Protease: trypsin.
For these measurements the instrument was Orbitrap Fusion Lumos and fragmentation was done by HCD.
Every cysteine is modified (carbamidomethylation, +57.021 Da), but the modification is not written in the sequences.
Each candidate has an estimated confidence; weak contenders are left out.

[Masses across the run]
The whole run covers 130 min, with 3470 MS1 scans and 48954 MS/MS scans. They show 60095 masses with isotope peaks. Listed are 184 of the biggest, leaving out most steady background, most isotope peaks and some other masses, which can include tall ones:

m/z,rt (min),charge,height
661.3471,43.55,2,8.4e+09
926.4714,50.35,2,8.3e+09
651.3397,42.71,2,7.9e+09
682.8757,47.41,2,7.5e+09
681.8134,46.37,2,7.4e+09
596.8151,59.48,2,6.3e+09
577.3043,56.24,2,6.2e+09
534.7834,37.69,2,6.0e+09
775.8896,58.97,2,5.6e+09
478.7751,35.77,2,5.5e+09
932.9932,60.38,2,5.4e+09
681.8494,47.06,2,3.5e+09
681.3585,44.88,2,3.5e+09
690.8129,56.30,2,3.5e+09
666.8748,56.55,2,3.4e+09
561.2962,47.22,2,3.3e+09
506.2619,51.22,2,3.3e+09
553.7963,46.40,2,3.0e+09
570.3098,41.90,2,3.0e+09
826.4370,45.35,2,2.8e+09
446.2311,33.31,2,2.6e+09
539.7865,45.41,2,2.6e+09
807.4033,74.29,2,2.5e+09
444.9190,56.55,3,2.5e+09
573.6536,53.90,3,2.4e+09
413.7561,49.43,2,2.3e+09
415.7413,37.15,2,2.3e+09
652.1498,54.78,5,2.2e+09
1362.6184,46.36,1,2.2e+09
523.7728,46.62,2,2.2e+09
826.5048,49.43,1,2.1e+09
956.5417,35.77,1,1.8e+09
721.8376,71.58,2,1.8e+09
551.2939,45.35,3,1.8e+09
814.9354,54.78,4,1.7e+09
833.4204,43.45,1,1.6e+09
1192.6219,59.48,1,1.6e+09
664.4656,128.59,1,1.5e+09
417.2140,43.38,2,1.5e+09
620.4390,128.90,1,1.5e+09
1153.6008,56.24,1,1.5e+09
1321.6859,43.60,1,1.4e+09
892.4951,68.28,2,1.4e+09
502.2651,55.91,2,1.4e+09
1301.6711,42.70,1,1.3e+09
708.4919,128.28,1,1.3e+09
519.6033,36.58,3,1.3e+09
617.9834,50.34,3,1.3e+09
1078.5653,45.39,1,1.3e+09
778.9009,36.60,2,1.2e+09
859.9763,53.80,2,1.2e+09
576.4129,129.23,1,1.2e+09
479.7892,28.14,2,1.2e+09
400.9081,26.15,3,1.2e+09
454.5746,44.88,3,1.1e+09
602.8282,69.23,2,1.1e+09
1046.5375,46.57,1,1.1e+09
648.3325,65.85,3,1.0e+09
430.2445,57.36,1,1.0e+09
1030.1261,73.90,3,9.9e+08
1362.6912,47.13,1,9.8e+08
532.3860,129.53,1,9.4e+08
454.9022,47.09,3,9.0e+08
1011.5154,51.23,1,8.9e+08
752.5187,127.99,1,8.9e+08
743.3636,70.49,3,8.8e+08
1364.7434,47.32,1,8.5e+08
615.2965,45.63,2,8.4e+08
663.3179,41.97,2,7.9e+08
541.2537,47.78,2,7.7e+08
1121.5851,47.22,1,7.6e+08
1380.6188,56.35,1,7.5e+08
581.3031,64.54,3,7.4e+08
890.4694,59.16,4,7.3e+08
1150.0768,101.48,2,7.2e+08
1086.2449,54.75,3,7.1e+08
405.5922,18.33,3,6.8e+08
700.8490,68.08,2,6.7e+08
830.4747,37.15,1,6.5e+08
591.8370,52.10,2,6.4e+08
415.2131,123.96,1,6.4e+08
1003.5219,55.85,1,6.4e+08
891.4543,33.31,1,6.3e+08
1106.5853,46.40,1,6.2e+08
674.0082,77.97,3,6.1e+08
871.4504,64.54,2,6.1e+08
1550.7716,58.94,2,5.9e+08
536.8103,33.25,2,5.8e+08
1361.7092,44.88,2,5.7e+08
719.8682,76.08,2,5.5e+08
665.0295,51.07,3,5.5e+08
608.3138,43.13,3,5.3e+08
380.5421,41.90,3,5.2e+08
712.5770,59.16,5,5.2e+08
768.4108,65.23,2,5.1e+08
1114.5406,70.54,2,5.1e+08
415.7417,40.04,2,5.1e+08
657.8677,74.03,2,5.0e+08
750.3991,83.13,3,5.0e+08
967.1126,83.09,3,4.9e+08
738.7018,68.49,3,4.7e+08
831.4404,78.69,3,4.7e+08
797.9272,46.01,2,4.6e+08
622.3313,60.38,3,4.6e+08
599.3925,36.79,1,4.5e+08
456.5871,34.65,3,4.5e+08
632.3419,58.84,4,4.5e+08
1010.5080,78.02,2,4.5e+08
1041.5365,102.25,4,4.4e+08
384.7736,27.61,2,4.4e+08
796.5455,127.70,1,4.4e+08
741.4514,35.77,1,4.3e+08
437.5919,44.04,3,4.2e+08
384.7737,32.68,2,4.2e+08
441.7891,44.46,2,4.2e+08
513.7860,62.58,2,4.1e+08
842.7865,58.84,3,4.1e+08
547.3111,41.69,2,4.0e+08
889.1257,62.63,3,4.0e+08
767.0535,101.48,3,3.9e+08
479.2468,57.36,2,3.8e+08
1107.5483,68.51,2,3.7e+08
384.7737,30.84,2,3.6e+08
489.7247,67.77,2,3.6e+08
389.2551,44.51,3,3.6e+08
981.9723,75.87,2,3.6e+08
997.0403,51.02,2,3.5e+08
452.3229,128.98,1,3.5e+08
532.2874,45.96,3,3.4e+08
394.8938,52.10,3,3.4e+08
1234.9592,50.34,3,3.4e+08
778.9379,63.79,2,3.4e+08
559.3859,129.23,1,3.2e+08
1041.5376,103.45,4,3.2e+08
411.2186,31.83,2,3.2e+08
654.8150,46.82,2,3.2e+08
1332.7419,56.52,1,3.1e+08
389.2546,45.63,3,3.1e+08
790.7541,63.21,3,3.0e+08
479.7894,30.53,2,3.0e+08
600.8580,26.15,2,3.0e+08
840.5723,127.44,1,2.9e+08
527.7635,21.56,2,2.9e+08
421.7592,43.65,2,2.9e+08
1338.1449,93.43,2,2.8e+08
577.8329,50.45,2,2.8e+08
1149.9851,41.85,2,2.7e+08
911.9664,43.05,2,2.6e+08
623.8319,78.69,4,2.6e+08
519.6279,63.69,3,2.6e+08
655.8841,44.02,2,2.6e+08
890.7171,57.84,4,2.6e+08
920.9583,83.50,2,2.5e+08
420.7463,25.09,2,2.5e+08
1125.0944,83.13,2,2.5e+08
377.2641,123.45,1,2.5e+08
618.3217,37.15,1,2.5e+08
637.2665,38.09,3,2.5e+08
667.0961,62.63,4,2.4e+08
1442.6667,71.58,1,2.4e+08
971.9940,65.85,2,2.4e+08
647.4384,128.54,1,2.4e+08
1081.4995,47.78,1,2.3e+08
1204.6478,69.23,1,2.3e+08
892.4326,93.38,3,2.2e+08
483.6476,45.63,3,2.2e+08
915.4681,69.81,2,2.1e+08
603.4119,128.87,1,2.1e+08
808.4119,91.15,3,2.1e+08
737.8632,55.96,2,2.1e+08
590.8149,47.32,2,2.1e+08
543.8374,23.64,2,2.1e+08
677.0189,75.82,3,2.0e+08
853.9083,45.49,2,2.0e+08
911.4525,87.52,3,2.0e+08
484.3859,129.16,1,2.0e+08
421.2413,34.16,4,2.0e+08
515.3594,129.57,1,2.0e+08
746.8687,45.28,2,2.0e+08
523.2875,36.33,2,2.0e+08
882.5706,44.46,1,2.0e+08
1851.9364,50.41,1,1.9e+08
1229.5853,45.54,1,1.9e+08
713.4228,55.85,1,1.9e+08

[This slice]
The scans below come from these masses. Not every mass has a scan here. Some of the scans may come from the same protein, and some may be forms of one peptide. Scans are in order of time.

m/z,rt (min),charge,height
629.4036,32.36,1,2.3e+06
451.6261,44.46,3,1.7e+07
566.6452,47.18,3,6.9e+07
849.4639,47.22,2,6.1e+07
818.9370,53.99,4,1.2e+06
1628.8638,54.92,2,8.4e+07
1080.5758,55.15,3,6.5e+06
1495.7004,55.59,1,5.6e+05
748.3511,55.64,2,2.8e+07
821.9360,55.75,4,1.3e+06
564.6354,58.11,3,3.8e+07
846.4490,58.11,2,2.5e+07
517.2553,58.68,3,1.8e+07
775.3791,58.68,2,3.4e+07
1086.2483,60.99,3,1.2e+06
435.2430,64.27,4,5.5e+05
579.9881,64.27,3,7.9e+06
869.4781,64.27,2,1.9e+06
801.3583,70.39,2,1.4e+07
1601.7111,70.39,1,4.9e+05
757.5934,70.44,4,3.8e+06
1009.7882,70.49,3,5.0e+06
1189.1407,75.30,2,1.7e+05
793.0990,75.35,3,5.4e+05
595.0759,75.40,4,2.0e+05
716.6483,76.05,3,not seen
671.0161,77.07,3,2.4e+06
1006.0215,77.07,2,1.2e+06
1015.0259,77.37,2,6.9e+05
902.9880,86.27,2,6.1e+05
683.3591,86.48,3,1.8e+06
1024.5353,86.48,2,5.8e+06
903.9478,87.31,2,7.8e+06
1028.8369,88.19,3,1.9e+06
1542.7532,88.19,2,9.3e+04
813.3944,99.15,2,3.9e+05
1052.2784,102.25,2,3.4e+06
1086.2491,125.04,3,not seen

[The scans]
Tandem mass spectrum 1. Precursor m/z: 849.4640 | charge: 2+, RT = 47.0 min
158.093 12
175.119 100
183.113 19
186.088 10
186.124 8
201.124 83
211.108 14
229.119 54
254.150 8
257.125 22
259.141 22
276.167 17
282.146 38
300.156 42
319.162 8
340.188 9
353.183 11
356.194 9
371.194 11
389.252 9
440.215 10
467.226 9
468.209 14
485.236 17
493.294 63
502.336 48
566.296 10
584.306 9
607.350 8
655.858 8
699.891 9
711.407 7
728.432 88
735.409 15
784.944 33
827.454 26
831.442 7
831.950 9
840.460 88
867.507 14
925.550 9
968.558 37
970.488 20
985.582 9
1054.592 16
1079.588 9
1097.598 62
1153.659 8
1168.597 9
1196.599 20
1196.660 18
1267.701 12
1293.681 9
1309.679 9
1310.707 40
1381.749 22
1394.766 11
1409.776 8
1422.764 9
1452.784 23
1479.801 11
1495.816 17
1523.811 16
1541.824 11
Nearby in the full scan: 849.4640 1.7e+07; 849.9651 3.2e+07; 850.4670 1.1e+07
Annotation:
158.093	y1-NH3
175.119	y1
186.088	internal-AN
201.124	a2
211.108	b2-H2O
229.119	b2
257.125	internal-AAN
259.141	y2-NH3
276.167	y2
282.146	b3-H2O
300.156	b3
340.188	internal-PEL
353.183	b4-H2O
356.194	internal-VAAN
371.194	b4
389.252	y3
467.226	b5-H2O
468.209	b5-NH3
485.236	b5
493.294	y8 2+
502.336	y4
566.296	b6-H2O
584.306	b6
607.350	y10 2+
655.858	y11-NH3 2+
699.891	y12 2+
711.407	y6-NH3
728.432	y6
735.409	y13 2+
784.944	y14 2+
840.460	prec-H2O 2+
867.507	y7-NH3
968.558	y8-NH3
985.582	y8
1097.598	y9-NH3
1168.597	a11
1196.599	b11
1196.660	y10-NH3
1309.679	b12
1310.707	y11-NH3
1381.749	y12-NH3
1394.766	a13
1422.764	b13
1452.784	y13-NH3
1495.816	a14
1523.811	b14
Candidate: EVAANVETRPELITR
Estimated confidence: 99%
Runners-up: none

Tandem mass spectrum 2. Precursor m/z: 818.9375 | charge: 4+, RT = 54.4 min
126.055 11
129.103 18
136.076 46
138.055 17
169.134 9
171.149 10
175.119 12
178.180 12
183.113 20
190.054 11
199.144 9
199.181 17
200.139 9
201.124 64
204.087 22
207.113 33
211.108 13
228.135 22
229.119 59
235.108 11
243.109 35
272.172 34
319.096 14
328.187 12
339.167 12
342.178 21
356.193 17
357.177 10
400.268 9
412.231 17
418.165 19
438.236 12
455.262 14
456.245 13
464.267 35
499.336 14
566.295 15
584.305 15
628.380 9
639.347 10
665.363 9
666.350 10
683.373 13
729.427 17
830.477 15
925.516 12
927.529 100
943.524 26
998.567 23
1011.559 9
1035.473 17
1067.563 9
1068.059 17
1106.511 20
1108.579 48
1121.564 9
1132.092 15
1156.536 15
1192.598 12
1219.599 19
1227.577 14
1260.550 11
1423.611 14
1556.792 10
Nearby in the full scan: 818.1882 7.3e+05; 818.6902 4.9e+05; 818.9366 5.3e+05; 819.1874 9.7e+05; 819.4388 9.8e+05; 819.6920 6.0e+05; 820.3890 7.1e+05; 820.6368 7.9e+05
Annotation:
171.149	internal-VV-CO
175.119	y1
199.144	internal-VV
200.139	internal-IN-CO
201.124	a2
211.108	b2-H2O
228.135	internal-IN
229.119	b2
243.109	internal-NQ
272.172	y2
328.187	internal-VVE
342.178	internal-NQV
356.193	internal-INQ
357.177	internal-EVGA
400.268	y3
438.236	b4-H2O
455.262	y8-H2O 2+
456.245	b4
464.267	y8 2+
499.336	y4
566.295	b5-H2O
584.305	b5
628.380	y5
665.363	b6-H2O
666.350	b6-NH3
683.373	b6
729.427	y6
830.477	y7
927.529	y8
998.567	y9
1068.059	y20 2+
1132.092	y22 2+
1556.792	y15
Candidate: EVINQVVEVGAP[Oxidation]VTHKGDESGLAPTTEVKPR
Estimated confidence: 55%
Runners-up: EVINQVVEVGAPVTH[Oxidation]KGDESGLAPTTEVKPR (prob. 15%)
These differ only in where the modification sits.

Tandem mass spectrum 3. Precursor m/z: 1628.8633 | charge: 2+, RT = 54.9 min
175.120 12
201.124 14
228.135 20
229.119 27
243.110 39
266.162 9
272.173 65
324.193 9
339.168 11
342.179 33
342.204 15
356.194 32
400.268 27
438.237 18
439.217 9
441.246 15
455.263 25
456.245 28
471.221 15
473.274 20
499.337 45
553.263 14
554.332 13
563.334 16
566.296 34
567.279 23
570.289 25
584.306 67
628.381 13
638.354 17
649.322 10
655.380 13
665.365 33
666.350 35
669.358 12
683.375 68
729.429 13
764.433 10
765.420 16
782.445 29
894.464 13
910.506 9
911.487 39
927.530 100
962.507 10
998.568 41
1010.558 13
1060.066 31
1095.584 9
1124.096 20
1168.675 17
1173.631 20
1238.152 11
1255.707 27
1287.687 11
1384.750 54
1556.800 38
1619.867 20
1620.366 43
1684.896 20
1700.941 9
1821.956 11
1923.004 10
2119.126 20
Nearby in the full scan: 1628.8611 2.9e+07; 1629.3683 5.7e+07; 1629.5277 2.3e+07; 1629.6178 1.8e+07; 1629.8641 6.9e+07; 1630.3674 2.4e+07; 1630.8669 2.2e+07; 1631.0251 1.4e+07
Annotation:
175.120	y1
201.124	a2
228.135	internal-IN
229.119	b2
243.110	internal-NQ
266.162	internal-HK
272.173	y2
324.193	b3-H2O
342.179	internal-NQV
342.204	b3
356.194	internal-INQ
400.268	y3
438.237	b4-H2O
439.217	b4-NH3
441.246	internal-NQVV
455.263	internal-VINQ
456.245	b4
499.337	y4
563.334	internal-PVTHK
566.296	b5-H2O
567.279	b5-NH3
584.306	b5
628.381	y5
655.380	a6
665.365	b6-H2O
666.350	b6-NH3
683.375	b6
729.429	y6
764.433	b7-H2O
765.420	b7-NH3
782.445	b7
894.464	b8-NH3
910.506	y8-NH3
911.487	b8
927.530	y8
998.568	y9
1010.558	b9
1060.066	y20 2+
1095.584	y21 2+
1124.096	y22 2+
1168.675	y11
1173.631	y23 2+
1238.152	y24 2+
1255.707	y12
1287.687	y25 2+
1384.750	y13
1556.800	y15
1619.867	prec-H2O 2+
1620.366	prec-NH3 2+
1684.896	y16
1700.941	b16
1821.956	y17
1923.004	y18
2119.126	y20
Candidate: EVINQVVEVGAPVTHKGDESGLAPTTEVKPR
Estimated confidence: 99%
Runners-up: none

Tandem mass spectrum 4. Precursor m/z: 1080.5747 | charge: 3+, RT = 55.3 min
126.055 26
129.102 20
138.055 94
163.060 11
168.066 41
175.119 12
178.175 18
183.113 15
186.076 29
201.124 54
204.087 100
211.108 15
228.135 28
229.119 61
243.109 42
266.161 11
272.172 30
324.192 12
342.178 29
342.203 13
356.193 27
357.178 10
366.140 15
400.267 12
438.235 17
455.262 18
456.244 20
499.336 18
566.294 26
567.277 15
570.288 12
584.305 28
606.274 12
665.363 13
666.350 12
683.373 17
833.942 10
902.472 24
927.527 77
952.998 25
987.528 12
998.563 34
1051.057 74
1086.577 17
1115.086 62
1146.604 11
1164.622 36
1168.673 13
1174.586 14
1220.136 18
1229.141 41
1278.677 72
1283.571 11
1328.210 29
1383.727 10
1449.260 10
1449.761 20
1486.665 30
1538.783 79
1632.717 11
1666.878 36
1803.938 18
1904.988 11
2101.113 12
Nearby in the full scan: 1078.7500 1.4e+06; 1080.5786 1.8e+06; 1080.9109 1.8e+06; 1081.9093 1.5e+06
Annotation: -
Candidate: none found

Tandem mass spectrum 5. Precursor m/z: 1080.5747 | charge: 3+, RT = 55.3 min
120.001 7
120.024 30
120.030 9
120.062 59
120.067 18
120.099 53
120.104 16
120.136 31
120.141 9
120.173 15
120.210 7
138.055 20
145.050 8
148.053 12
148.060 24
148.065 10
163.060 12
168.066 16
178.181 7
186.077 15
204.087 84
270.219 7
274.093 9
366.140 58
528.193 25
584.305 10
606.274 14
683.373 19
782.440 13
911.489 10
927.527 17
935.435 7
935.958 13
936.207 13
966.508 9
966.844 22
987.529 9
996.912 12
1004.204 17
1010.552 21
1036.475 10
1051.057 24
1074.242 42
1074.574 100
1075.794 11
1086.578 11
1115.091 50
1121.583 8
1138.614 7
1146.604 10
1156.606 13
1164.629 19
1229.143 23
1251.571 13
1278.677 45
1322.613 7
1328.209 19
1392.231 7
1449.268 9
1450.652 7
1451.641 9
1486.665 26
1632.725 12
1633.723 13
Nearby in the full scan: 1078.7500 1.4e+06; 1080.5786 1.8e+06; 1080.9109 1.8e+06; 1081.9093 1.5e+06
Annotation: -
Candidate: no reliable match

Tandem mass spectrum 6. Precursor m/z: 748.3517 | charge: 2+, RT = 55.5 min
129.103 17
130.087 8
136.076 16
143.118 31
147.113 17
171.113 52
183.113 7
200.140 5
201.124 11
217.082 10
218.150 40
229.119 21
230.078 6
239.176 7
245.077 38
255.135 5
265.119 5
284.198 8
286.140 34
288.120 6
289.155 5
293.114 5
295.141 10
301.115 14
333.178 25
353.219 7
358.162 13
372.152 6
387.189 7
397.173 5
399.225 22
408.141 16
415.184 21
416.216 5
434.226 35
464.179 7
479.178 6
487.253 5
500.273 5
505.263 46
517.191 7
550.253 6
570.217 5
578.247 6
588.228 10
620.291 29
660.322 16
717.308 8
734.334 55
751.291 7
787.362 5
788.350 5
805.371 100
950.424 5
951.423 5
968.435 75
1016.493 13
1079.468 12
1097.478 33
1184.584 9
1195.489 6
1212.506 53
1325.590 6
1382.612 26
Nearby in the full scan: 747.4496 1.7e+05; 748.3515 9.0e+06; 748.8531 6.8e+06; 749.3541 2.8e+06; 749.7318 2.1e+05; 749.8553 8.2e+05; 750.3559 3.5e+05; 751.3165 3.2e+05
Annotation:
129.103	y1-H2O
130.087	y1-NH3
136.076	imm(Y)
143.118	a2
147.113	y1
171.113	b2
200.140	y2-H2O
201.124	y2-NH3
217.082	internal-TD
218.150	y2
229.119	internal-LD
230.078	internal-ND
245.077	internal-DE
265.119	internal-EY-CO
284.198	b3
286.140	internal-GLD
288.120	internal-DAT
293.114	internal-EY
301.115	internal-AND
333.178	y3
358.162	internal-LDE
372.152	internal-ANDA
399.225	b4
408.141	internal-DEY
415.184	internal-GLDE
416.216	y4-H2O
434.226	y4
464.179	internal-YAND
479.178	internal-DEYA
487.253	y5-H2O
505.263	y5
620.291	y6
717.308	y7-NH3
734.334	y7
787.362	y8-H2O
788.350	y8-NH3
805.371	y8
950.424	y9-H2O
951.423	y9-H2O 13C
968.435	y9
1079.468	y10-H2O
1097.478	y10
1195.489	y11-NH3
1212.506	y11
1325.590	y12
1382.612	y13
Candidate: IGLDEYANDATDAK
Estimated confidence: 99%
Runners-up: none

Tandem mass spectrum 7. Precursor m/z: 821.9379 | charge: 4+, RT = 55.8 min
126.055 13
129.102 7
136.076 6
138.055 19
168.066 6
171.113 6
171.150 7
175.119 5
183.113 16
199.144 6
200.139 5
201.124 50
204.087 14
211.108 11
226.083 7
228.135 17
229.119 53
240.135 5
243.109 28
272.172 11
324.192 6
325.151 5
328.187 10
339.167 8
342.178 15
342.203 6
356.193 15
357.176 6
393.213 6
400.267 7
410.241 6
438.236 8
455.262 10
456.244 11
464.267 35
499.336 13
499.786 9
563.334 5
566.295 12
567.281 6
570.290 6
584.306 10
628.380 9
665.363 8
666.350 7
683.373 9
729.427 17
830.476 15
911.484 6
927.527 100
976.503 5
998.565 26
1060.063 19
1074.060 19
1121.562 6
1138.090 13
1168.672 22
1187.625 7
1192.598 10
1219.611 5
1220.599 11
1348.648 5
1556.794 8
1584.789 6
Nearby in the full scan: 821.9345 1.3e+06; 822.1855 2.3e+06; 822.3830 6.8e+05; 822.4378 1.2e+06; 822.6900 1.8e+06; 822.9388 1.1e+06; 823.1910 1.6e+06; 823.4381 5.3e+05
Annotation:
171.113	internal-GL
171.150	internal-VV-CO
175.119	y1
199.144	internal-VV
200.139	internal-IN-CO
201.124	a2
211.108	b2-H2O
228.135	internal-IN
229.119	b2
243.109	internal-NQ
272.172	y2
324.192	b3-H2O
328.187	internal-VVE
342.178	internal-NQV
342.203	b3
356.193	internal-INQ
357.176	internal-EVGA
400.267	y3
438.236	b4-H2O
455.262	y8-H2O 2+
456.244	b4
464.267	y8 2+
499.336	y4
499.786	y9 2+
566.295	b5-H2O
567.281	b5-NH3
584.306	b5
628.380	y5
665.363	b6-H2O
666.350	b6-NH3
683.373	b6
729.427	y6
830.476	y7
911.484	b8
927.527	y8
998.565	y9
1074.060	y20 2+
1138.090	y22 2+
1168.672	y11
1187.625	y23 2+
1219.611	b24-NH3 2+
1556.794	y15
Candidate: EVINQVVEVGAPVT[Formyl]HKGDESGLAPTTEVKPR
Estimated confidence: 45%
Runners-up: EVINQVVEVGAPVTHK[Formyl]GDESGLAPTTEVKPR (prob. 20%); EVINQVVEVGAPVTHKGDES[Formyl]GLAPTTEVKPR (prob. 15%)
These differ only in where the modification sits.

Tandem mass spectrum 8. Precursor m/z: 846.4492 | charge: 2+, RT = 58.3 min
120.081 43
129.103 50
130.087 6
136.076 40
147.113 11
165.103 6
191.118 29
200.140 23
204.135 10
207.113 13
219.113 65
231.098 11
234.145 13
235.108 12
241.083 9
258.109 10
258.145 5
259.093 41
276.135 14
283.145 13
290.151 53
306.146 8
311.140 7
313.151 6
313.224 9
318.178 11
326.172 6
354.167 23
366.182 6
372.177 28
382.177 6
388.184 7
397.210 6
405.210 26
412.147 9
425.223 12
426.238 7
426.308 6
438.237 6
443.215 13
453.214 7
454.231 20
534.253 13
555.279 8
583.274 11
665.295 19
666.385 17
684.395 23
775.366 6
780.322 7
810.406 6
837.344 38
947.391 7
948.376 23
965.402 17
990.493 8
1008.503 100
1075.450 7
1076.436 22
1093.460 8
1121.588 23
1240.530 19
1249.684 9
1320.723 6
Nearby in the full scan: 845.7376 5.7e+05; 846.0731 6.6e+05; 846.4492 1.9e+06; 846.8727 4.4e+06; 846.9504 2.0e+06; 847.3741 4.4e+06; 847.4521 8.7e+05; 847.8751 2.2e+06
Annotation:
129.103	y1-H2O
130.087	y1-NH3
136.076	imm(Y)
147.113	y1
231.098	a2
234.145	y2
241.083	b2-H2O
259.093	b2
313.151	internal-PTN
313.224	internal-LAK
354.167	b3-H2O
372.177	b3
397.210	y3
426.238	internal-IPTN
426.308	internal-LAKI
443.215	b4
454.231	y4
555.279	internal-PTNLE
583.274	y5
666.385	b6-H2O
684.395	b6
810.406	y7
990.493	y9-H2O
1008.503	y9
1121.588	y10
1249.684	y11
1320.723	y12
Candidate: EELAKIPTNLEGYSK
Estimated confidence: 99%
Runners-up: none

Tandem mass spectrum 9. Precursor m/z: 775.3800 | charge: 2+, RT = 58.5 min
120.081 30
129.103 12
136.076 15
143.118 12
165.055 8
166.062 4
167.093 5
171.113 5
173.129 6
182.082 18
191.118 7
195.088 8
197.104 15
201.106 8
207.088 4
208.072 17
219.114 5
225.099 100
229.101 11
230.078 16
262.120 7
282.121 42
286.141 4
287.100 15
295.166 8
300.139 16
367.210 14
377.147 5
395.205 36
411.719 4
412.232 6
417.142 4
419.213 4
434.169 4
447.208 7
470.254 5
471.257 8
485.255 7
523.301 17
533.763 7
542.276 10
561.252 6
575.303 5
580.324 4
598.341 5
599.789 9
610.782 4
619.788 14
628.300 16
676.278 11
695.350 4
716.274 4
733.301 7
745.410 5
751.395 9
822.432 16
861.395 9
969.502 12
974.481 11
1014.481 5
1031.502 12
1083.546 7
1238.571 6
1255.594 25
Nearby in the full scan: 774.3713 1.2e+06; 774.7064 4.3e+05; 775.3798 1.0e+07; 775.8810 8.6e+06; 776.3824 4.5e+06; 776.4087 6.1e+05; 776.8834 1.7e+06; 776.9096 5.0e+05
Annotation:
120.081	imm(F)
136.076	imm(Y)
143.118	internal-GL-CO
167.093	internal-HG-CO
171.113	internal-GL
182.082	y1
191.118	internal-AF-CO
195.088	internal-HG
197.104	a2
201.106	internal-PM-CO
207.088	b2-H2O
219.114	internal-AF
225.099	b2
229.101	internal-PM
230.078	internal-ND
262.120	internal-FN
282.121	b3
286.141	internal-DGI
287.100	internal-NDG
295.166	y2
300.139	internal-PMA
367.210	a4
377.147	internal-FND
395.205	b4
411.719	b8 2+
434.169	internal-FNDG
447.208	internal-PMAF
485.255	b9 2+
523.301	b5
533.763	b10-NH3 2+
542.276	b10 2+
561.252	internal-PMAFN
599.789	b11 2+
619.788	b12-NH3 2+
628.300	b12 2+
676.278	internal-PMAFND
751.395	b7
822.432	b8
969.502	b9
1083.546	b10
1238.571	b12-NH3
1255.594	b12
Candidate: SHGLKPMAFNDGIY
Estimated confidence: 99%
Runners-up: none

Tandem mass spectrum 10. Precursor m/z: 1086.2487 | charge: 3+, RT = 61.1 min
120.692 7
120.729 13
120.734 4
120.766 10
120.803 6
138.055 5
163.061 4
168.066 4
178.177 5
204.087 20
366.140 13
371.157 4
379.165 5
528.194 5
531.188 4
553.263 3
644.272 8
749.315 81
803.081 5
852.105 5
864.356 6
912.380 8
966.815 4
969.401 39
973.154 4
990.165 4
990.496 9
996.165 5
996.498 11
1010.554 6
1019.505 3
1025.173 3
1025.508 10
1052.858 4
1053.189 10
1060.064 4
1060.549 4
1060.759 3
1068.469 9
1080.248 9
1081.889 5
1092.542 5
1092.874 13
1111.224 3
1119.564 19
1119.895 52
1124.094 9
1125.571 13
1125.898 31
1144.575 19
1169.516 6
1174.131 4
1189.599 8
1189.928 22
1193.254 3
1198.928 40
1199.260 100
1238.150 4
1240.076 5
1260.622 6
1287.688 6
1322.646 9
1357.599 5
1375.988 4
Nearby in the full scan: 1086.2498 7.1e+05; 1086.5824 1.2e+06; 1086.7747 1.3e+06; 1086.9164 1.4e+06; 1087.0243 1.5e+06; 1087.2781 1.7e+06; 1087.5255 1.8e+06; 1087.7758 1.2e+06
The same neutral mass as scan 3, in a different charge state, but 6 min later. Recurring here: that scan's b9, y20 2+, y22 2+, y24 2+ and y25 2+.
Annotation:
1010.554	b9
1060.064	y20 2+
1080.248	prec-H2O 3+
1124.094	y22 2+
1238.150	y24 2+
1287.688	y25 2+
Candidate: EVINQVVEVGAPVTHKGDESGLAPTTEVKPR
Estimated confidence: 60%
Runners-up: none

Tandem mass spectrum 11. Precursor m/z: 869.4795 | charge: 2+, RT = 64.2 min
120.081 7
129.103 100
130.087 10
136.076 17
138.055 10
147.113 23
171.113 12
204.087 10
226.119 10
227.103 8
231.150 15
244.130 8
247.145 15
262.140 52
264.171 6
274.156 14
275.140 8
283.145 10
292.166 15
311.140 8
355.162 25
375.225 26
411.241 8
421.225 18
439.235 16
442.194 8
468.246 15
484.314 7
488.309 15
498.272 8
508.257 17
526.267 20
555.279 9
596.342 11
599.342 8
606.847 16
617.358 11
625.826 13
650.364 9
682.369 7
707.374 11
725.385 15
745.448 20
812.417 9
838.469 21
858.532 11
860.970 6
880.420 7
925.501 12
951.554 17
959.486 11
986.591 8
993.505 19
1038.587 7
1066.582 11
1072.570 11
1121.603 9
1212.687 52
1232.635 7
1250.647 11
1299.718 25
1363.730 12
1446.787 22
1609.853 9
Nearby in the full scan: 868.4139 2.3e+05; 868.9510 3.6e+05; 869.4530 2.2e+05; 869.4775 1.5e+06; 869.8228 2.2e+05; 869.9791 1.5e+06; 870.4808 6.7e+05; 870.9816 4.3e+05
Annotation:
120.081	imm(F)
129.103	y1-H2O
130.087	y1-NH3
136.076	imm(Y)
147.113	y1
227.103	internal-PE
244.130	y2-H2O
262.140	y2
264.171	a2
274.156	b2-H2O
275.140	b2-NH3
283.145	internal-YF-CO
292.166	b2
311.140	internal-YF
355.162	internal-PEQ
375.225	y3
411.241	a3
421.225	b3-H2O
439.235	b3
442.194	internal-SPEQ
468.246	internal-PEQL
484.314	internal-LKEI
488.309	y4
498.272	a4
508.257	b4-H2O
526.267	b4
596.342	internal-PEQLK
599.342	y5-H2O
606.847	y10 2+
617.358	y5
625.826	b10 2+
650.364	y11 2+
682.369	b11 2+
725.385	internal-PEQLKE
745.448	y6
858.532	y7
860.970	prec-NH3 2+
880.420	b7
986.591	y8
993.505	b8
1121.603	b9
1212.687	y10
1232.635	b10-H2O
1250.647	b10
1299.718	y11
1363.730	b11
1446.787	y12
1609.853	y13
Candidate: KYFSPEQLKEIIDK
Estimated confidence: 99%
Runners-up: none

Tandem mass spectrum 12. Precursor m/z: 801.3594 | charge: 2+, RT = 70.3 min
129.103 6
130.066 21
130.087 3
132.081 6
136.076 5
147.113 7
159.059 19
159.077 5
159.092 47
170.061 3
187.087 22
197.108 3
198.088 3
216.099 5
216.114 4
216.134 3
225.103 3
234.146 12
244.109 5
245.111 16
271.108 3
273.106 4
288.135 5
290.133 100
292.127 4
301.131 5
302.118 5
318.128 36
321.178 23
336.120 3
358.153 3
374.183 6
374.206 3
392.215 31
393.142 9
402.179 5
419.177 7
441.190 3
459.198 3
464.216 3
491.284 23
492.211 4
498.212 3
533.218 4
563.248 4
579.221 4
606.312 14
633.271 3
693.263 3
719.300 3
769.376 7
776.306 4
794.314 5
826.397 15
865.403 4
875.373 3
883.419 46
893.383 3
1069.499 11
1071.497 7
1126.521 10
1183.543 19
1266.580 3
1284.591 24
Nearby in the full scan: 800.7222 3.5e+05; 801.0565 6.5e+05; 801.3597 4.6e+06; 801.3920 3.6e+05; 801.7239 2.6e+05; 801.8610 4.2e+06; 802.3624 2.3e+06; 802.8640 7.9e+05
Annotation:
129.103	y1-H2O
130.087	y1-NH3
136.076	imm(Y)
147.113	y1
159.077	internal-TG
159.092	imm(W)
198.088	internal-TGG-H2O
216.099	internal-TGG
216.114	internal-GW-CO
216.134	y2-H2O
234.146	y2
244.109	internal-GW
288.135	internal-WT
290.133	a2
301.131	internal-GGW
318.128	b2
321.178	y3
336.120	internal-GYD
358.153	internal-GGWG
374.206	y4-H2O
392.215	y4
393.142	internal-GGYD
402.179	internal-WTGG
419.177	b3
491.284	y5
533.218	b5
606.312	y6
719.300	b6
769.376	y7
826.397	y8
865.403	y9-H2O
883.419	y9
1069.499	y10
1126.521	y11
1183.543	y12
1266.580	y13-H2O
1284.591	y13
Candidate: MWTGGWGGYDVASSK
Estimated confidence: 99%
Runners-up: none

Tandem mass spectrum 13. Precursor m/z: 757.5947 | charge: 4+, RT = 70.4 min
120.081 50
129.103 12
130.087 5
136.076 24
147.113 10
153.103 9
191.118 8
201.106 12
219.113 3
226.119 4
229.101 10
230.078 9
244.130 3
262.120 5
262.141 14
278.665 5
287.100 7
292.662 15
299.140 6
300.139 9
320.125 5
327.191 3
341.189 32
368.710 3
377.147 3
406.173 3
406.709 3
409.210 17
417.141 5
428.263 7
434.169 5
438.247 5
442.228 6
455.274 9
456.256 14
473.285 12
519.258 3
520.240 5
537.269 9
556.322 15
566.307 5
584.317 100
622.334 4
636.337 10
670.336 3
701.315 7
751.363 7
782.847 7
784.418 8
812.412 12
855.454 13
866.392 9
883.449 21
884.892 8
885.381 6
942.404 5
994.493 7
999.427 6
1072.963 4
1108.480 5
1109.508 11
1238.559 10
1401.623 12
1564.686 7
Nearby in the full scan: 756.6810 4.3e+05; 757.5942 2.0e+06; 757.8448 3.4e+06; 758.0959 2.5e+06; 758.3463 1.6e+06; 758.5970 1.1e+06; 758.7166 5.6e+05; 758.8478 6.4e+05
Annotation:
120.081	imm(F)
129.103	y1-H2O
130.087	y1-NH3
136.076	imm(Y)
147.113	y1
191.118	internal-AF-CO
201.106	internal-PM-CO
219.113	internal-AF
226.119	internal-QP
229.101	internal-PM
230.078	internal-ND
244.130	y2-H2O
262.120	internal-FN
262.141	y2
287.100	internal-NDG
292.662	b5 2+
300.139	internal-PMA
320.125	internal-DGF
341.189	b6 2+
377.147	internal-FND
406.709	b7 2+
409.210	y3
428.263	a4
434.169	internal-FNDG
438.247	b4-H2O
442.228	b8 2+
455.274	internal-RGLQ
456.256	b4
519.258	y4-H2O
520.240	y4-NH3
537.269	y4
556.322	a5
566.307	b5-H2O
584.317	b5
636.337	y5
701.315	y11 2+
751.363	y6
782.847	y12 2+
784.418	a7
812.412	b7
855.454	a8
866.392	y7
883.449	b8
884.892	y14 2+
942.404	y15 2+
994.493	y8
999.427	y16 2+
1072.963	y17 2+
1108.480	y18 2+
1109.508	y9
1238.559	y10
1401.623	y11
1564.686	y12
Candidate: ERGLQPMAFNDGFYYEDKDDVQFDK
Estimated confidence: 99%
Runners-up: none

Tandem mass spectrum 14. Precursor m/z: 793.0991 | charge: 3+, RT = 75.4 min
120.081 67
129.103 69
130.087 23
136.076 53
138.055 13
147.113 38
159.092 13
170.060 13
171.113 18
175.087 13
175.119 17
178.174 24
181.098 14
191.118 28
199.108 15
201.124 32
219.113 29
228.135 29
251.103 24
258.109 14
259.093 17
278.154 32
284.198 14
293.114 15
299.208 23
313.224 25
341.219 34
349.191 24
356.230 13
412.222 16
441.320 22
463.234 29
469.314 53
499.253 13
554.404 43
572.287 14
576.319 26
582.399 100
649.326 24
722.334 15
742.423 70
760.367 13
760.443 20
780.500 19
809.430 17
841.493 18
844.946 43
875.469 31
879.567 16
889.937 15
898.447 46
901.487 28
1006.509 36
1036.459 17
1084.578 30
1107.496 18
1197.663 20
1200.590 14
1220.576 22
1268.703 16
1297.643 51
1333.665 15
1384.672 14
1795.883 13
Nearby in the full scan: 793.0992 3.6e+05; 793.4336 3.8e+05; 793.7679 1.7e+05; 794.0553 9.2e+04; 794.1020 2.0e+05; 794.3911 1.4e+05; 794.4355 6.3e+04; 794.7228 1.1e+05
Annotation:
129.103	y1-H2O
130.087	y1-NH3
147.113	y1
171.113	internal-GI
181.098	internal-PT-H2O
199.108	internal-PT
201.124	internal-TV
228.135	internal-LN
278.154	y2
284.198	internal-IGL
299.208	b3
341.219	internal-ILN
349.191	y3
356.230	b4
412.222	internal-PTVN
441.320	a5
463.234	y4
469.314	b5
499.253	internal-PTVNS
554.404	a6
572.287	y10 2+
576.319	y5
582.399	b6
649.326	y12 2+
760.443	y7
780.500	b8
809.430	b16 2+
844.946	b17 2+
875.469	y8
879.567	b9
889.937	y17-NH3 2+
898.447	y17 2+
901.487	b18 2+
1006.509	y9
1200.590	y11
1297.643	y12
1384.672	y13
1795.883	y17
Candidate: KGIGLIPTVNSPGHMDAILNAMK
Estimated confidence: 99%
Runners-up: none

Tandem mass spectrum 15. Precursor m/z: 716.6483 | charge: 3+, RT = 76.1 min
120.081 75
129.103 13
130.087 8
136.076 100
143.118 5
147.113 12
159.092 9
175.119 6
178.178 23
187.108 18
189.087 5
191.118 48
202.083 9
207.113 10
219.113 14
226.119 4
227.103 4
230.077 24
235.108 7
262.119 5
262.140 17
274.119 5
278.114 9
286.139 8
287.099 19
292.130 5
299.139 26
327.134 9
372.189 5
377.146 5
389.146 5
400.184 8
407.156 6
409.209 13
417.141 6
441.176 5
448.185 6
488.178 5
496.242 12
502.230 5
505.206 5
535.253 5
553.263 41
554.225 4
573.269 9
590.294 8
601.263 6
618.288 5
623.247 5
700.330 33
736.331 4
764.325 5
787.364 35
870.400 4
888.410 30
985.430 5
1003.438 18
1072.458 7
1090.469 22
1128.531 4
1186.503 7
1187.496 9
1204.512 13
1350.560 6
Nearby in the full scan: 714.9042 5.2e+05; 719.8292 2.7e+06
Annotation:
120.081	imm(F)
129.103	y1-H2O
130.087	y1-NH3
136.076	imm(Y)
147.113	y1
189.087	internal-TS
191.118	a2
202.083	internal-NS
207.113	internal-SF-CO
219.113	b2
230.077	internal-ND
235.108	internal-SF
262.119	internal-FN
262.140	y2
274.119	internal-SFG-H2O
278.114	internal-YN
286.139	internal-DGI
287.099	internal-NDG
292.130	internal-SFG
299.139	internal-YY-CO
327.134	internal-YY
377.146	internal-FND
400.184	internal-NDGI
407.156	internal-GSFD
409.209	y3
441.176	internal-YYN
448.185	b4
488.178	b5-NH3
496.242	y4
505.206	b5
535.253	y5-H2O
553.263	y5
590.294	a6
601.263	b6-NH3
618.288	b6
700.330	y6
764.325	b7-NH3
787.364	y7
870.400	y8-H2O
888.410	y8
985.430	y9-H2O
1003.438	y9
1072.458	y10-H2O
1090.469	y10
1186.503	y11-H2O
1187.496	y11-NH3
1204.512	y11
1350.560	y12-NH3
Candidate: AFNDGIYYNSDTSFGSFDK
Estimated confidence: 99%
Runners-up: none

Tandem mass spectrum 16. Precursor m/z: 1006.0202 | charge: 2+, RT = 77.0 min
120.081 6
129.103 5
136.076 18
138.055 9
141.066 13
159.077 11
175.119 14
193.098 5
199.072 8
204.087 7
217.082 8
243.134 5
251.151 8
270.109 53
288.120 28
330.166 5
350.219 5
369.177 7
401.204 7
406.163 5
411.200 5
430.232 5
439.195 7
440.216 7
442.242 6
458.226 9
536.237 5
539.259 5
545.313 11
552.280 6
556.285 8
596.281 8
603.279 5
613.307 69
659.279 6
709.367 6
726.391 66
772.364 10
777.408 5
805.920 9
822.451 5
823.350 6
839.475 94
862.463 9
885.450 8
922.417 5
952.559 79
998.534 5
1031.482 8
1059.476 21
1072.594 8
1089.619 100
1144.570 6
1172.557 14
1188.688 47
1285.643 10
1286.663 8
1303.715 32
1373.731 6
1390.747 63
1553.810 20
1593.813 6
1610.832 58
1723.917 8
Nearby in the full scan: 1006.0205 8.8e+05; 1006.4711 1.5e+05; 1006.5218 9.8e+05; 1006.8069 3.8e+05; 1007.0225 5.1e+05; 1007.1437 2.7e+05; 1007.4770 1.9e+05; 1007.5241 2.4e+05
Annotation:
136.076	imm(Y)
141.066	b2-H2O
159.077	b2
175.119	y1
199.072	internal-SE-H2O
217.082	internal-SE
243.134	internal-EL
251.151	internal-HL
270.109	b3-H2O
288.120	b3
330.166	internal-SEL
350.219	internal-VHL
401.204	b4
430.232	a5
439.195	internal-SDVH
440.216	b5-H2O
442.242	y4
458.226	b5
539.259	y5-NH3
545.313	y10 2+
556.285	y5
596.281	y6-NH3
603.279	b6-H2O
613.307	y6
709.367	y7-NH3
726.391	y7
777.408	y14 2+
805.920	y15 2+
822.451	y8-NH3
823.350	b8
839.475	y8
862.463	y16 2+
922.417	b9
952.559	y9
1031.482	a10
1059.476	b10
1072.594	y10-NH3
1089.619	y10
1144.570	a11
1172.557	b11
1188.688	y11
1285.643	b12
1303.715	y12
1373.731	y13-NH3
1390.747	y13
1553.810	y14
1593.813	y15-NH3
1610.832	y15
1723.917	y16
Candidate: ASELGYSDVHLLLGND[Dehydrated]GLR
Estimated confidence: 85%
Runners-up: none

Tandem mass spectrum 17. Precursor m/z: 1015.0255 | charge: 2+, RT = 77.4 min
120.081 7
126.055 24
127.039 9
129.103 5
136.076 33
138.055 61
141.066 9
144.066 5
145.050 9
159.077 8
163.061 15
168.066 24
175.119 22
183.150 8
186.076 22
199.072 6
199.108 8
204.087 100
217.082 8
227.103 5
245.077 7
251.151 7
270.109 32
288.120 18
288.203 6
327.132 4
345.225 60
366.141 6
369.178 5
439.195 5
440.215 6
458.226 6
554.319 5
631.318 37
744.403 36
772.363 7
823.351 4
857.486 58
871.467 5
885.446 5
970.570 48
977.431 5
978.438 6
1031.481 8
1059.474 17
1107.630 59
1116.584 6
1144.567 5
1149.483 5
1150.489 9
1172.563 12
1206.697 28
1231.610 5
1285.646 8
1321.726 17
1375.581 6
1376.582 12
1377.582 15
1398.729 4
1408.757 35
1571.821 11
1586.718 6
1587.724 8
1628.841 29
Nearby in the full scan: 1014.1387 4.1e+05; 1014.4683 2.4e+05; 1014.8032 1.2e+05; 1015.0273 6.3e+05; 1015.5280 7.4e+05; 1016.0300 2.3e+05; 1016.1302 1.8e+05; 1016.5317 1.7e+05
Compared with scan 16, this peptide measures about 18.01 Da heavier. Recurring here: that scan's b2, b3, b5, b8, b10, b11, b12 and y1. Shifted by that mass: that scan's y6 to 631.318, y7 to 744.403, y8 to 857.486, y9 to 970.570, y10 to 1107.630.
Annotation:
136.076	imm(Y)
141.066	b2-H2O
159.077	b2
175.119	y1
199.072	internal-SE-H2O
217.082	internal-SE
251.151	internal-HL
270.109	b3-H2O
288.120	b3
288.203	y2
345.225	y3
439.195	internal-SDVH
440.215	b5-H2O
458.226	b5
554.319	y10 2+
631.318	y6
744.403	y7
823.351	b8
857.486	y8
871.467	y16 2+
970.570	y9
1031.481	a10
1059.474	b10
1107.630	y10
1144.567	a11
1172.563	b11
1206.697	y11
1285.646	b12
1321.726	y12
1398.729	b13
1408.757	y13
1571.821	y14
1628.841	y15
Candidate: ASELGYSDVHLLLGNDGLR
Estimated confidence: 99%
Runners-up: none

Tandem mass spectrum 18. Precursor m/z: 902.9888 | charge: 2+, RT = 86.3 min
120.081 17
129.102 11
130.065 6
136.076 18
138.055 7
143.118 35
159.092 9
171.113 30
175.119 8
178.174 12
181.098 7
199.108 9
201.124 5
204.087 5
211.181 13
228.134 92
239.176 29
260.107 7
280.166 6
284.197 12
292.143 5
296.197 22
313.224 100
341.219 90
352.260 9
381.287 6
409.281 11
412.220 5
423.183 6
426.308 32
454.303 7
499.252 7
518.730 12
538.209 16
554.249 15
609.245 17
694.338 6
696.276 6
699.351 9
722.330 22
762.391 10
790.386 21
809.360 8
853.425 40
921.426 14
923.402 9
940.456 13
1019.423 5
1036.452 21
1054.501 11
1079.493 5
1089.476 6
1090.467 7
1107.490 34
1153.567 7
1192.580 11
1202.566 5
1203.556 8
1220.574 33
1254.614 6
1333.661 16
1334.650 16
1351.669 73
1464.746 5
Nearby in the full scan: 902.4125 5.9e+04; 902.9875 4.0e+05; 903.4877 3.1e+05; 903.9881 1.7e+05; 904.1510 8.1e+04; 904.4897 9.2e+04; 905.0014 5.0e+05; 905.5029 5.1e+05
Annotation:
143.118	a2
171.113	b2
228.134	b3
284.197	internal-IGL
292.143	internal-PGH
313.224	a4
341.219	b4
412.220	internal-PTVN
423.183	internal-PGHM
426.308	a5
454.303	b5
499.252	internal-PTVNS
538.209	internal-PGHMD
609.245	internal-PGHMDA
699.351	y6
853.425	y8
940.456	y9
1054.501	y10
1153.567	y11
1254.614	y12
1333.661	y13-H2O
1334.650	y13-NH3
1351.669	y13
1464.746	y14
Candidate: GIGLIPTVNSPGHMDAIL
Estimated confidence: 99%
Runners-up: none

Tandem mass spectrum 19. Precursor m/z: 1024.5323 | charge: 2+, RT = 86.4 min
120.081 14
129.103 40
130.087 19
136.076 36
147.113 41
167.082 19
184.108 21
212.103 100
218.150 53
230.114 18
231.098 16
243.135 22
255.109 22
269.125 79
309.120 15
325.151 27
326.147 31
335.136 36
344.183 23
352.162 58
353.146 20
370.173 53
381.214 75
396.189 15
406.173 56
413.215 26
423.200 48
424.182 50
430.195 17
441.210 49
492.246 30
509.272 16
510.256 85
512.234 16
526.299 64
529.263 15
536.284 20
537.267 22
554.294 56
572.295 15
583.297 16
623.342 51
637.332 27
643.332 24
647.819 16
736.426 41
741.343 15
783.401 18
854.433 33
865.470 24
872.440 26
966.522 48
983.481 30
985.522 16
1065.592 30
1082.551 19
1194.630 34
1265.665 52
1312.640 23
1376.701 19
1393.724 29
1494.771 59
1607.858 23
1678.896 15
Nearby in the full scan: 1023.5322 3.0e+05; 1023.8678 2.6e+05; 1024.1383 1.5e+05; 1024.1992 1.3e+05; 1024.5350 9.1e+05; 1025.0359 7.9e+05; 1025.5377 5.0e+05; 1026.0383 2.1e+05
Annotation:
129.103	y1-H2O
130.087	y1-NH3
136.076	imm(Y)
147.113	y1
184.108	a2
212.103	b2
218.150	y2
230.114	internal-TQ
231.098	internal-TE
243.135	internal-EL
269.125	b3
344.183	internal-TEL
352.162	b4-H2O
353.146	b4-NH3
370.173	b4
381.214	y3
413.215	a5
423.200	b5-H2O
424.182	b5-NH3
430.195	internal-TQAE
441.210	b5
492.246	y4-H2O
510.256	y4
526.299	a6
536.284	b6-H2O
537.267	b6-NH3
554.294	b6
623.342	y5
637.332	b7-H2O
736.426	y6
783.401	b8
854.433	b9
865.470	y7
966.522	y8
983.481	b10
1065.592	y9
1082.551	b11
1194.630	y10
1265.665	y11
1312.640	b13
1376.701	y12-NH3
1393.724	y12
1494.771	y13
1607.858	y14
1678.896	y15
Candidate: PNGTALTQAEVTELIEYAK
Estimated confidence: 99%
Runners-up: none

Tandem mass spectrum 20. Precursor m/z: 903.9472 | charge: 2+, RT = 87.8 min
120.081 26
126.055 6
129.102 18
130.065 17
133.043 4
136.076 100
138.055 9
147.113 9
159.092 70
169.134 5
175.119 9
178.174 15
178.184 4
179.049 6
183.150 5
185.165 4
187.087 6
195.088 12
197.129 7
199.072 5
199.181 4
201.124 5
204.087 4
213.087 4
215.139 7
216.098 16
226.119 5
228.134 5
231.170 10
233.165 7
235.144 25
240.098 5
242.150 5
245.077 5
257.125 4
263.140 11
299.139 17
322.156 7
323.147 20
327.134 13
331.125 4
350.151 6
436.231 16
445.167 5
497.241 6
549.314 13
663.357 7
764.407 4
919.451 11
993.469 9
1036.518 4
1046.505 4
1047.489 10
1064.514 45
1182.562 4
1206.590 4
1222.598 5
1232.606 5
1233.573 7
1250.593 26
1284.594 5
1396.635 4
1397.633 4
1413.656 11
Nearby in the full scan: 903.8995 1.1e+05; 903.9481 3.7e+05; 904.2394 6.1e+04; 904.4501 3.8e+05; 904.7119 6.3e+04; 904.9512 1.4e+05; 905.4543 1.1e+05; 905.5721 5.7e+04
Annotation:
136.076	imm(Y)
159.092	imm(W)
195.088	b2
216.098	internal-NT
228.134	internal-LN
231.170	y2
235.144	internal-YV-CO
242.150	internal-QI
263.140	internal-YV
299.139	internal-YY-CO
322.156	internal-WY-CO
323.147	b3
327.134	internal-YY
331.125	internal-TND
350.151	internal-WY
436.231	b4
445.167	internal-NTND
497.241	b9 2+
549.314	b5
663.357	b6
764.407	b7
993.469	b9
1036.518	a10
1046.505	b10-H2O
1047.489	b10-NH3
1064.514	b10
1222.598	a11
1233.573	b11-NH3
1250.593	b11
1396.635	b12-NH3
1397.633	b12-NH3 13C
1413.656	b12
Candidate: GHQILNTNDAWYYVL
Estimated confidence: 99%
Runners-up: none

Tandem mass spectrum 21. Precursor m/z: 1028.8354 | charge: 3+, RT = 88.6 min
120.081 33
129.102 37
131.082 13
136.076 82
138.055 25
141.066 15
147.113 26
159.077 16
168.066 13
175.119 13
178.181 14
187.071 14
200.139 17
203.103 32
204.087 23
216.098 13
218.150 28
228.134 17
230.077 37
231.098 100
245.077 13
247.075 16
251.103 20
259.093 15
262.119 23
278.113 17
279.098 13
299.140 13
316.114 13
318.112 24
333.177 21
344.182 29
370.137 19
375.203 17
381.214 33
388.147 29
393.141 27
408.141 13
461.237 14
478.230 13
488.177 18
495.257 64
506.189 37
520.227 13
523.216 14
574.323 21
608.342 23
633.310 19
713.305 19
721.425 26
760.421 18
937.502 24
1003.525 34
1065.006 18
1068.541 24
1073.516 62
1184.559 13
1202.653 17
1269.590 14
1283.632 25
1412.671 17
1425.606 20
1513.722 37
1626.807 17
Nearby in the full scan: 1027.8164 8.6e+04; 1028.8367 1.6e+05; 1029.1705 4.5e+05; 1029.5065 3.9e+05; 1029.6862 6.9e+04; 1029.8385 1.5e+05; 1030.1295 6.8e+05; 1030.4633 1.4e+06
Annotation:
120.081	imm(F)
129.102	y1-H2O
136.076	imm(Y)
147.113	y1
203.103	a2
231.098	b2
333.177	y3
344.182	b3
375.203	internal-IFN
408.141	internal-DEY
461.237	y4
574.323	y5
760.421	y7
1202.653	y11
Candidate: TEIFNIGLDEYANDATDAKGWSVLQADK
Estimated confidence: 90%
Runners-up: none

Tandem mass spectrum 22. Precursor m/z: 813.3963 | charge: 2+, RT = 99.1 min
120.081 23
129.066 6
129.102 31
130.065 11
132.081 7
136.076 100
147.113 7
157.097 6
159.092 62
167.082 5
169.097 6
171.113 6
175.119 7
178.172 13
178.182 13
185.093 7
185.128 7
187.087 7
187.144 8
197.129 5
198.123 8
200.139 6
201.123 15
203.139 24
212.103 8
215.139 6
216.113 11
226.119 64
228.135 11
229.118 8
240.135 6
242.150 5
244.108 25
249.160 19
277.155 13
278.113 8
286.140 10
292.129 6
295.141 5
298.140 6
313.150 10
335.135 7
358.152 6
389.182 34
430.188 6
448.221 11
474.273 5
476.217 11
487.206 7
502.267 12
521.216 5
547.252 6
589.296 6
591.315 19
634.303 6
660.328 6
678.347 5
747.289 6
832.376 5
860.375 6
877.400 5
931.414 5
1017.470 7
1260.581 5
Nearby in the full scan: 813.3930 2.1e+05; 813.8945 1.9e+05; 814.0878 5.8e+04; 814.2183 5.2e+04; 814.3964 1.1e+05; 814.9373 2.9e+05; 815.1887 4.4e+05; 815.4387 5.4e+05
Annotation:
136.076	imm(Y)
159.092	imm(W)
185.128	y2-H2O
203.139	y2
216.113	a2
244.108	b2
295.141	internal-SPQ-H2O
313.150	internal-SPQ
335.135	internal-GYN
389.182	internal-PQY
430.188	b3
448.221	internal-GYNL
476.217	internal-SPQY
487.206	b4
502.267	internal-PQYL
521.216	internal-WGYN
591.315	y5
678.347	y6
747.289	b6-NH3
860.375	b7-NH3
877.400	b7
931.414	b8-NH3
1260.581	b11
Candidate: GWWGYNLASPQYLA
Estimated confidence: 99%
Runners-up: none

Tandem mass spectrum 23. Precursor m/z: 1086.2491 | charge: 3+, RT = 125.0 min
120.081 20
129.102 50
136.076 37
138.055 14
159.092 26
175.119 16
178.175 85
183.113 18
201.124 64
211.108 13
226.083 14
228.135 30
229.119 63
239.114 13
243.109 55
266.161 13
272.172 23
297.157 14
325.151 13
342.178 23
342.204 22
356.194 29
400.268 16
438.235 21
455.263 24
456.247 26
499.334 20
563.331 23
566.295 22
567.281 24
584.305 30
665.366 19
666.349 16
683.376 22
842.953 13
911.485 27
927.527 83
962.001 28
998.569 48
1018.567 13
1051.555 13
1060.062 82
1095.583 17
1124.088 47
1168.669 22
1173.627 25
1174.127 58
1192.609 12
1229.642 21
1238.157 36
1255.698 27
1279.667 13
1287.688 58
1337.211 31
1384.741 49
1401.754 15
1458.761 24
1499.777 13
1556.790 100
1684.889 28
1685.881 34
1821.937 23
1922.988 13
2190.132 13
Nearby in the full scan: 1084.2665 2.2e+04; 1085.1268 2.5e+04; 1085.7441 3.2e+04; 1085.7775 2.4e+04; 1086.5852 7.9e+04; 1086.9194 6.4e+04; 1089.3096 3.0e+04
Same neutral mass as scan 3, in a different charge state, but 70 min later. Shared peaks include that scan's y17, y18, y20 2+, y21 2+, y22 2+, y23 2+, y24 2+ and y25 2+.
Annotation:
175.119	y1
201.124	a2
211.108	b2-H2O
228.135	internal-IN
229.119	b2
239.114	internal-TH
243.109	internal-NQ
266.161	internal-HK
272.172	y2
342.178	internal-NQV
342.204	b3
356.194	internal-INQ
400.268	y3
438.235	b4-H2O
455.263	y8-H2O 2+
456.247	b4
499.334	y4
563.331	internal-PVTHK
566.295	b5-H2O
567.281	b5-NH3
584.305	b5
665.366	b6-H2O
666.349	b6-NH3
683.376	b6
842.953	y16 2+
911.485	b8
927.527	y8
962.001	y18 2+
998.569	y9
1051.555	y20-NH3 2+
1060.062	y20 2+
1095.583	y21 2+
1124.088	y22 2+
1168.669	y11
1173.627	y23 2+
1174.127	y23 2+ 13C
1229.642	y24-NH3 2+
1238.157	y24 2+
1255.698	y12
1287.688	y25 2+
1337.211	y26 2+
1384.741	y13
1499.777	y14
1556.790	y15
1684.889	y16
1685.881	y16 13C
1821.937	y17
1922.988	y18
2190.132	y21
Candidate: EVINQVVEVGAPVTHKGDESGLAPTTEVKPR
Estimated confidence: 99%
Runners-up: none

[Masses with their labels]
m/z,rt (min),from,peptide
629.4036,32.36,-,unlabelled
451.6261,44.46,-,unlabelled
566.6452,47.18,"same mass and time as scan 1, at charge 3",EVAANVETRPELITR
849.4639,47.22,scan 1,EVAANVETRPELITR
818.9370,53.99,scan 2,EVINQVVEVGAP[Oxidation]VTHKGDESGLAPTTEVKPR (uncertain)
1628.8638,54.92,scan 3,EVINQVVEVGAPVTHKGDESGLAPTTEVKPR
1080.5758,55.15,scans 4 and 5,unlabelled
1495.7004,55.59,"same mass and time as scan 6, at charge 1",IGLDEYANDATDAK
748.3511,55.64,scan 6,IGLDEYANDATDAK
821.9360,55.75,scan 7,EVINQVVEVGAPVT[Formyl]HKGDESGLAPTTEVKPR (only a guess)
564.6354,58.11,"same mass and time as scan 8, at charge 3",EELAKIPTNLEGYSK
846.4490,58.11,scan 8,EELAKIPTNLEGYSK
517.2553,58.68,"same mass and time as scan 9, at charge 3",SHGLKPMAFNDGIY
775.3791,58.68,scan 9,SHGLKPMAFNDGIY
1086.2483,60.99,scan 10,EVINQVVEVGAPVTHKGDESGLAPTTEVKPR (uncertain)
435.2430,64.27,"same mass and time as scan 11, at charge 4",KYFSPEQLKEIIDK
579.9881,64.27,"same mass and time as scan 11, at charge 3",KYFSPEQLKEIIDK
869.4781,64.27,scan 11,KYFSPEQLKEIIDK
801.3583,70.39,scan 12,MWTGGWGGYDVASSK
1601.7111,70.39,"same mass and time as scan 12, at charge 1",MWTGGWGGYDVASSK
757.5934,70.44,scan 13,ERGLQPMAFNDGFYYEDKDDVQFDK
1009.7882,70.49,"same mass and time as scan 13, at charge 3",ERGLQPMAFNDGFYYEDKDDVQFDK
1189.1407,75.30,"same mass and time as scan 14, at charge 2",KGIGLIPTVNSPGHMDAILNAMK
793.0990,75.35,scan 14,KGIGLIPTVNSPGHMDAILNAMK
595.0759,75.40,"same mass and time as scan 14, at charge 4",KGIGLIPTVNSPGHMDAILNAMK
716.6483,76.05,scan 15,AFNDGIYYNSDTSFGSFDK
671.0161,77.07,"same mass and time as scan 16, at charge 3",ASELGYSDVHLLLGND[Dehydrated]GLR
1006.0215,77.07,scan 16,ASELGYSDVHLLLGND[Dehydrated]GLR
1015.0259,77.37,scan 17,ASELGYSDVHLLLGNDGLR
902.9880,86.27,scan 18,GIGLIPTVNSPGHMDAIL
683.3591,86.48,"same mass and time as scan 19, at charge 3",PNGTALTQAEVTELIEYAK
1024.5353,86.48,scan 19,PNGTALTQAEVTELIEYAK
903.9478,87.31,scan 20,GHQILNTNDAWYYVL
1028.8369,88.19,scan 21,TEIFNIGLDEYANDATDAKGWSVLQADK
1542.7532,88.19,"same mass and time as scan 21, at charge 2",TEIFNIGLDEYANDATDAKGWSVLQADK
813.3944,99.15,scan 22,GWWGYNLASPQYLA
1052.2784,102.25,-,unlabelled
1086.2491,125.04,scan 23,EVINQVVEVGAPVTHKGDESGLAPTTEVKPR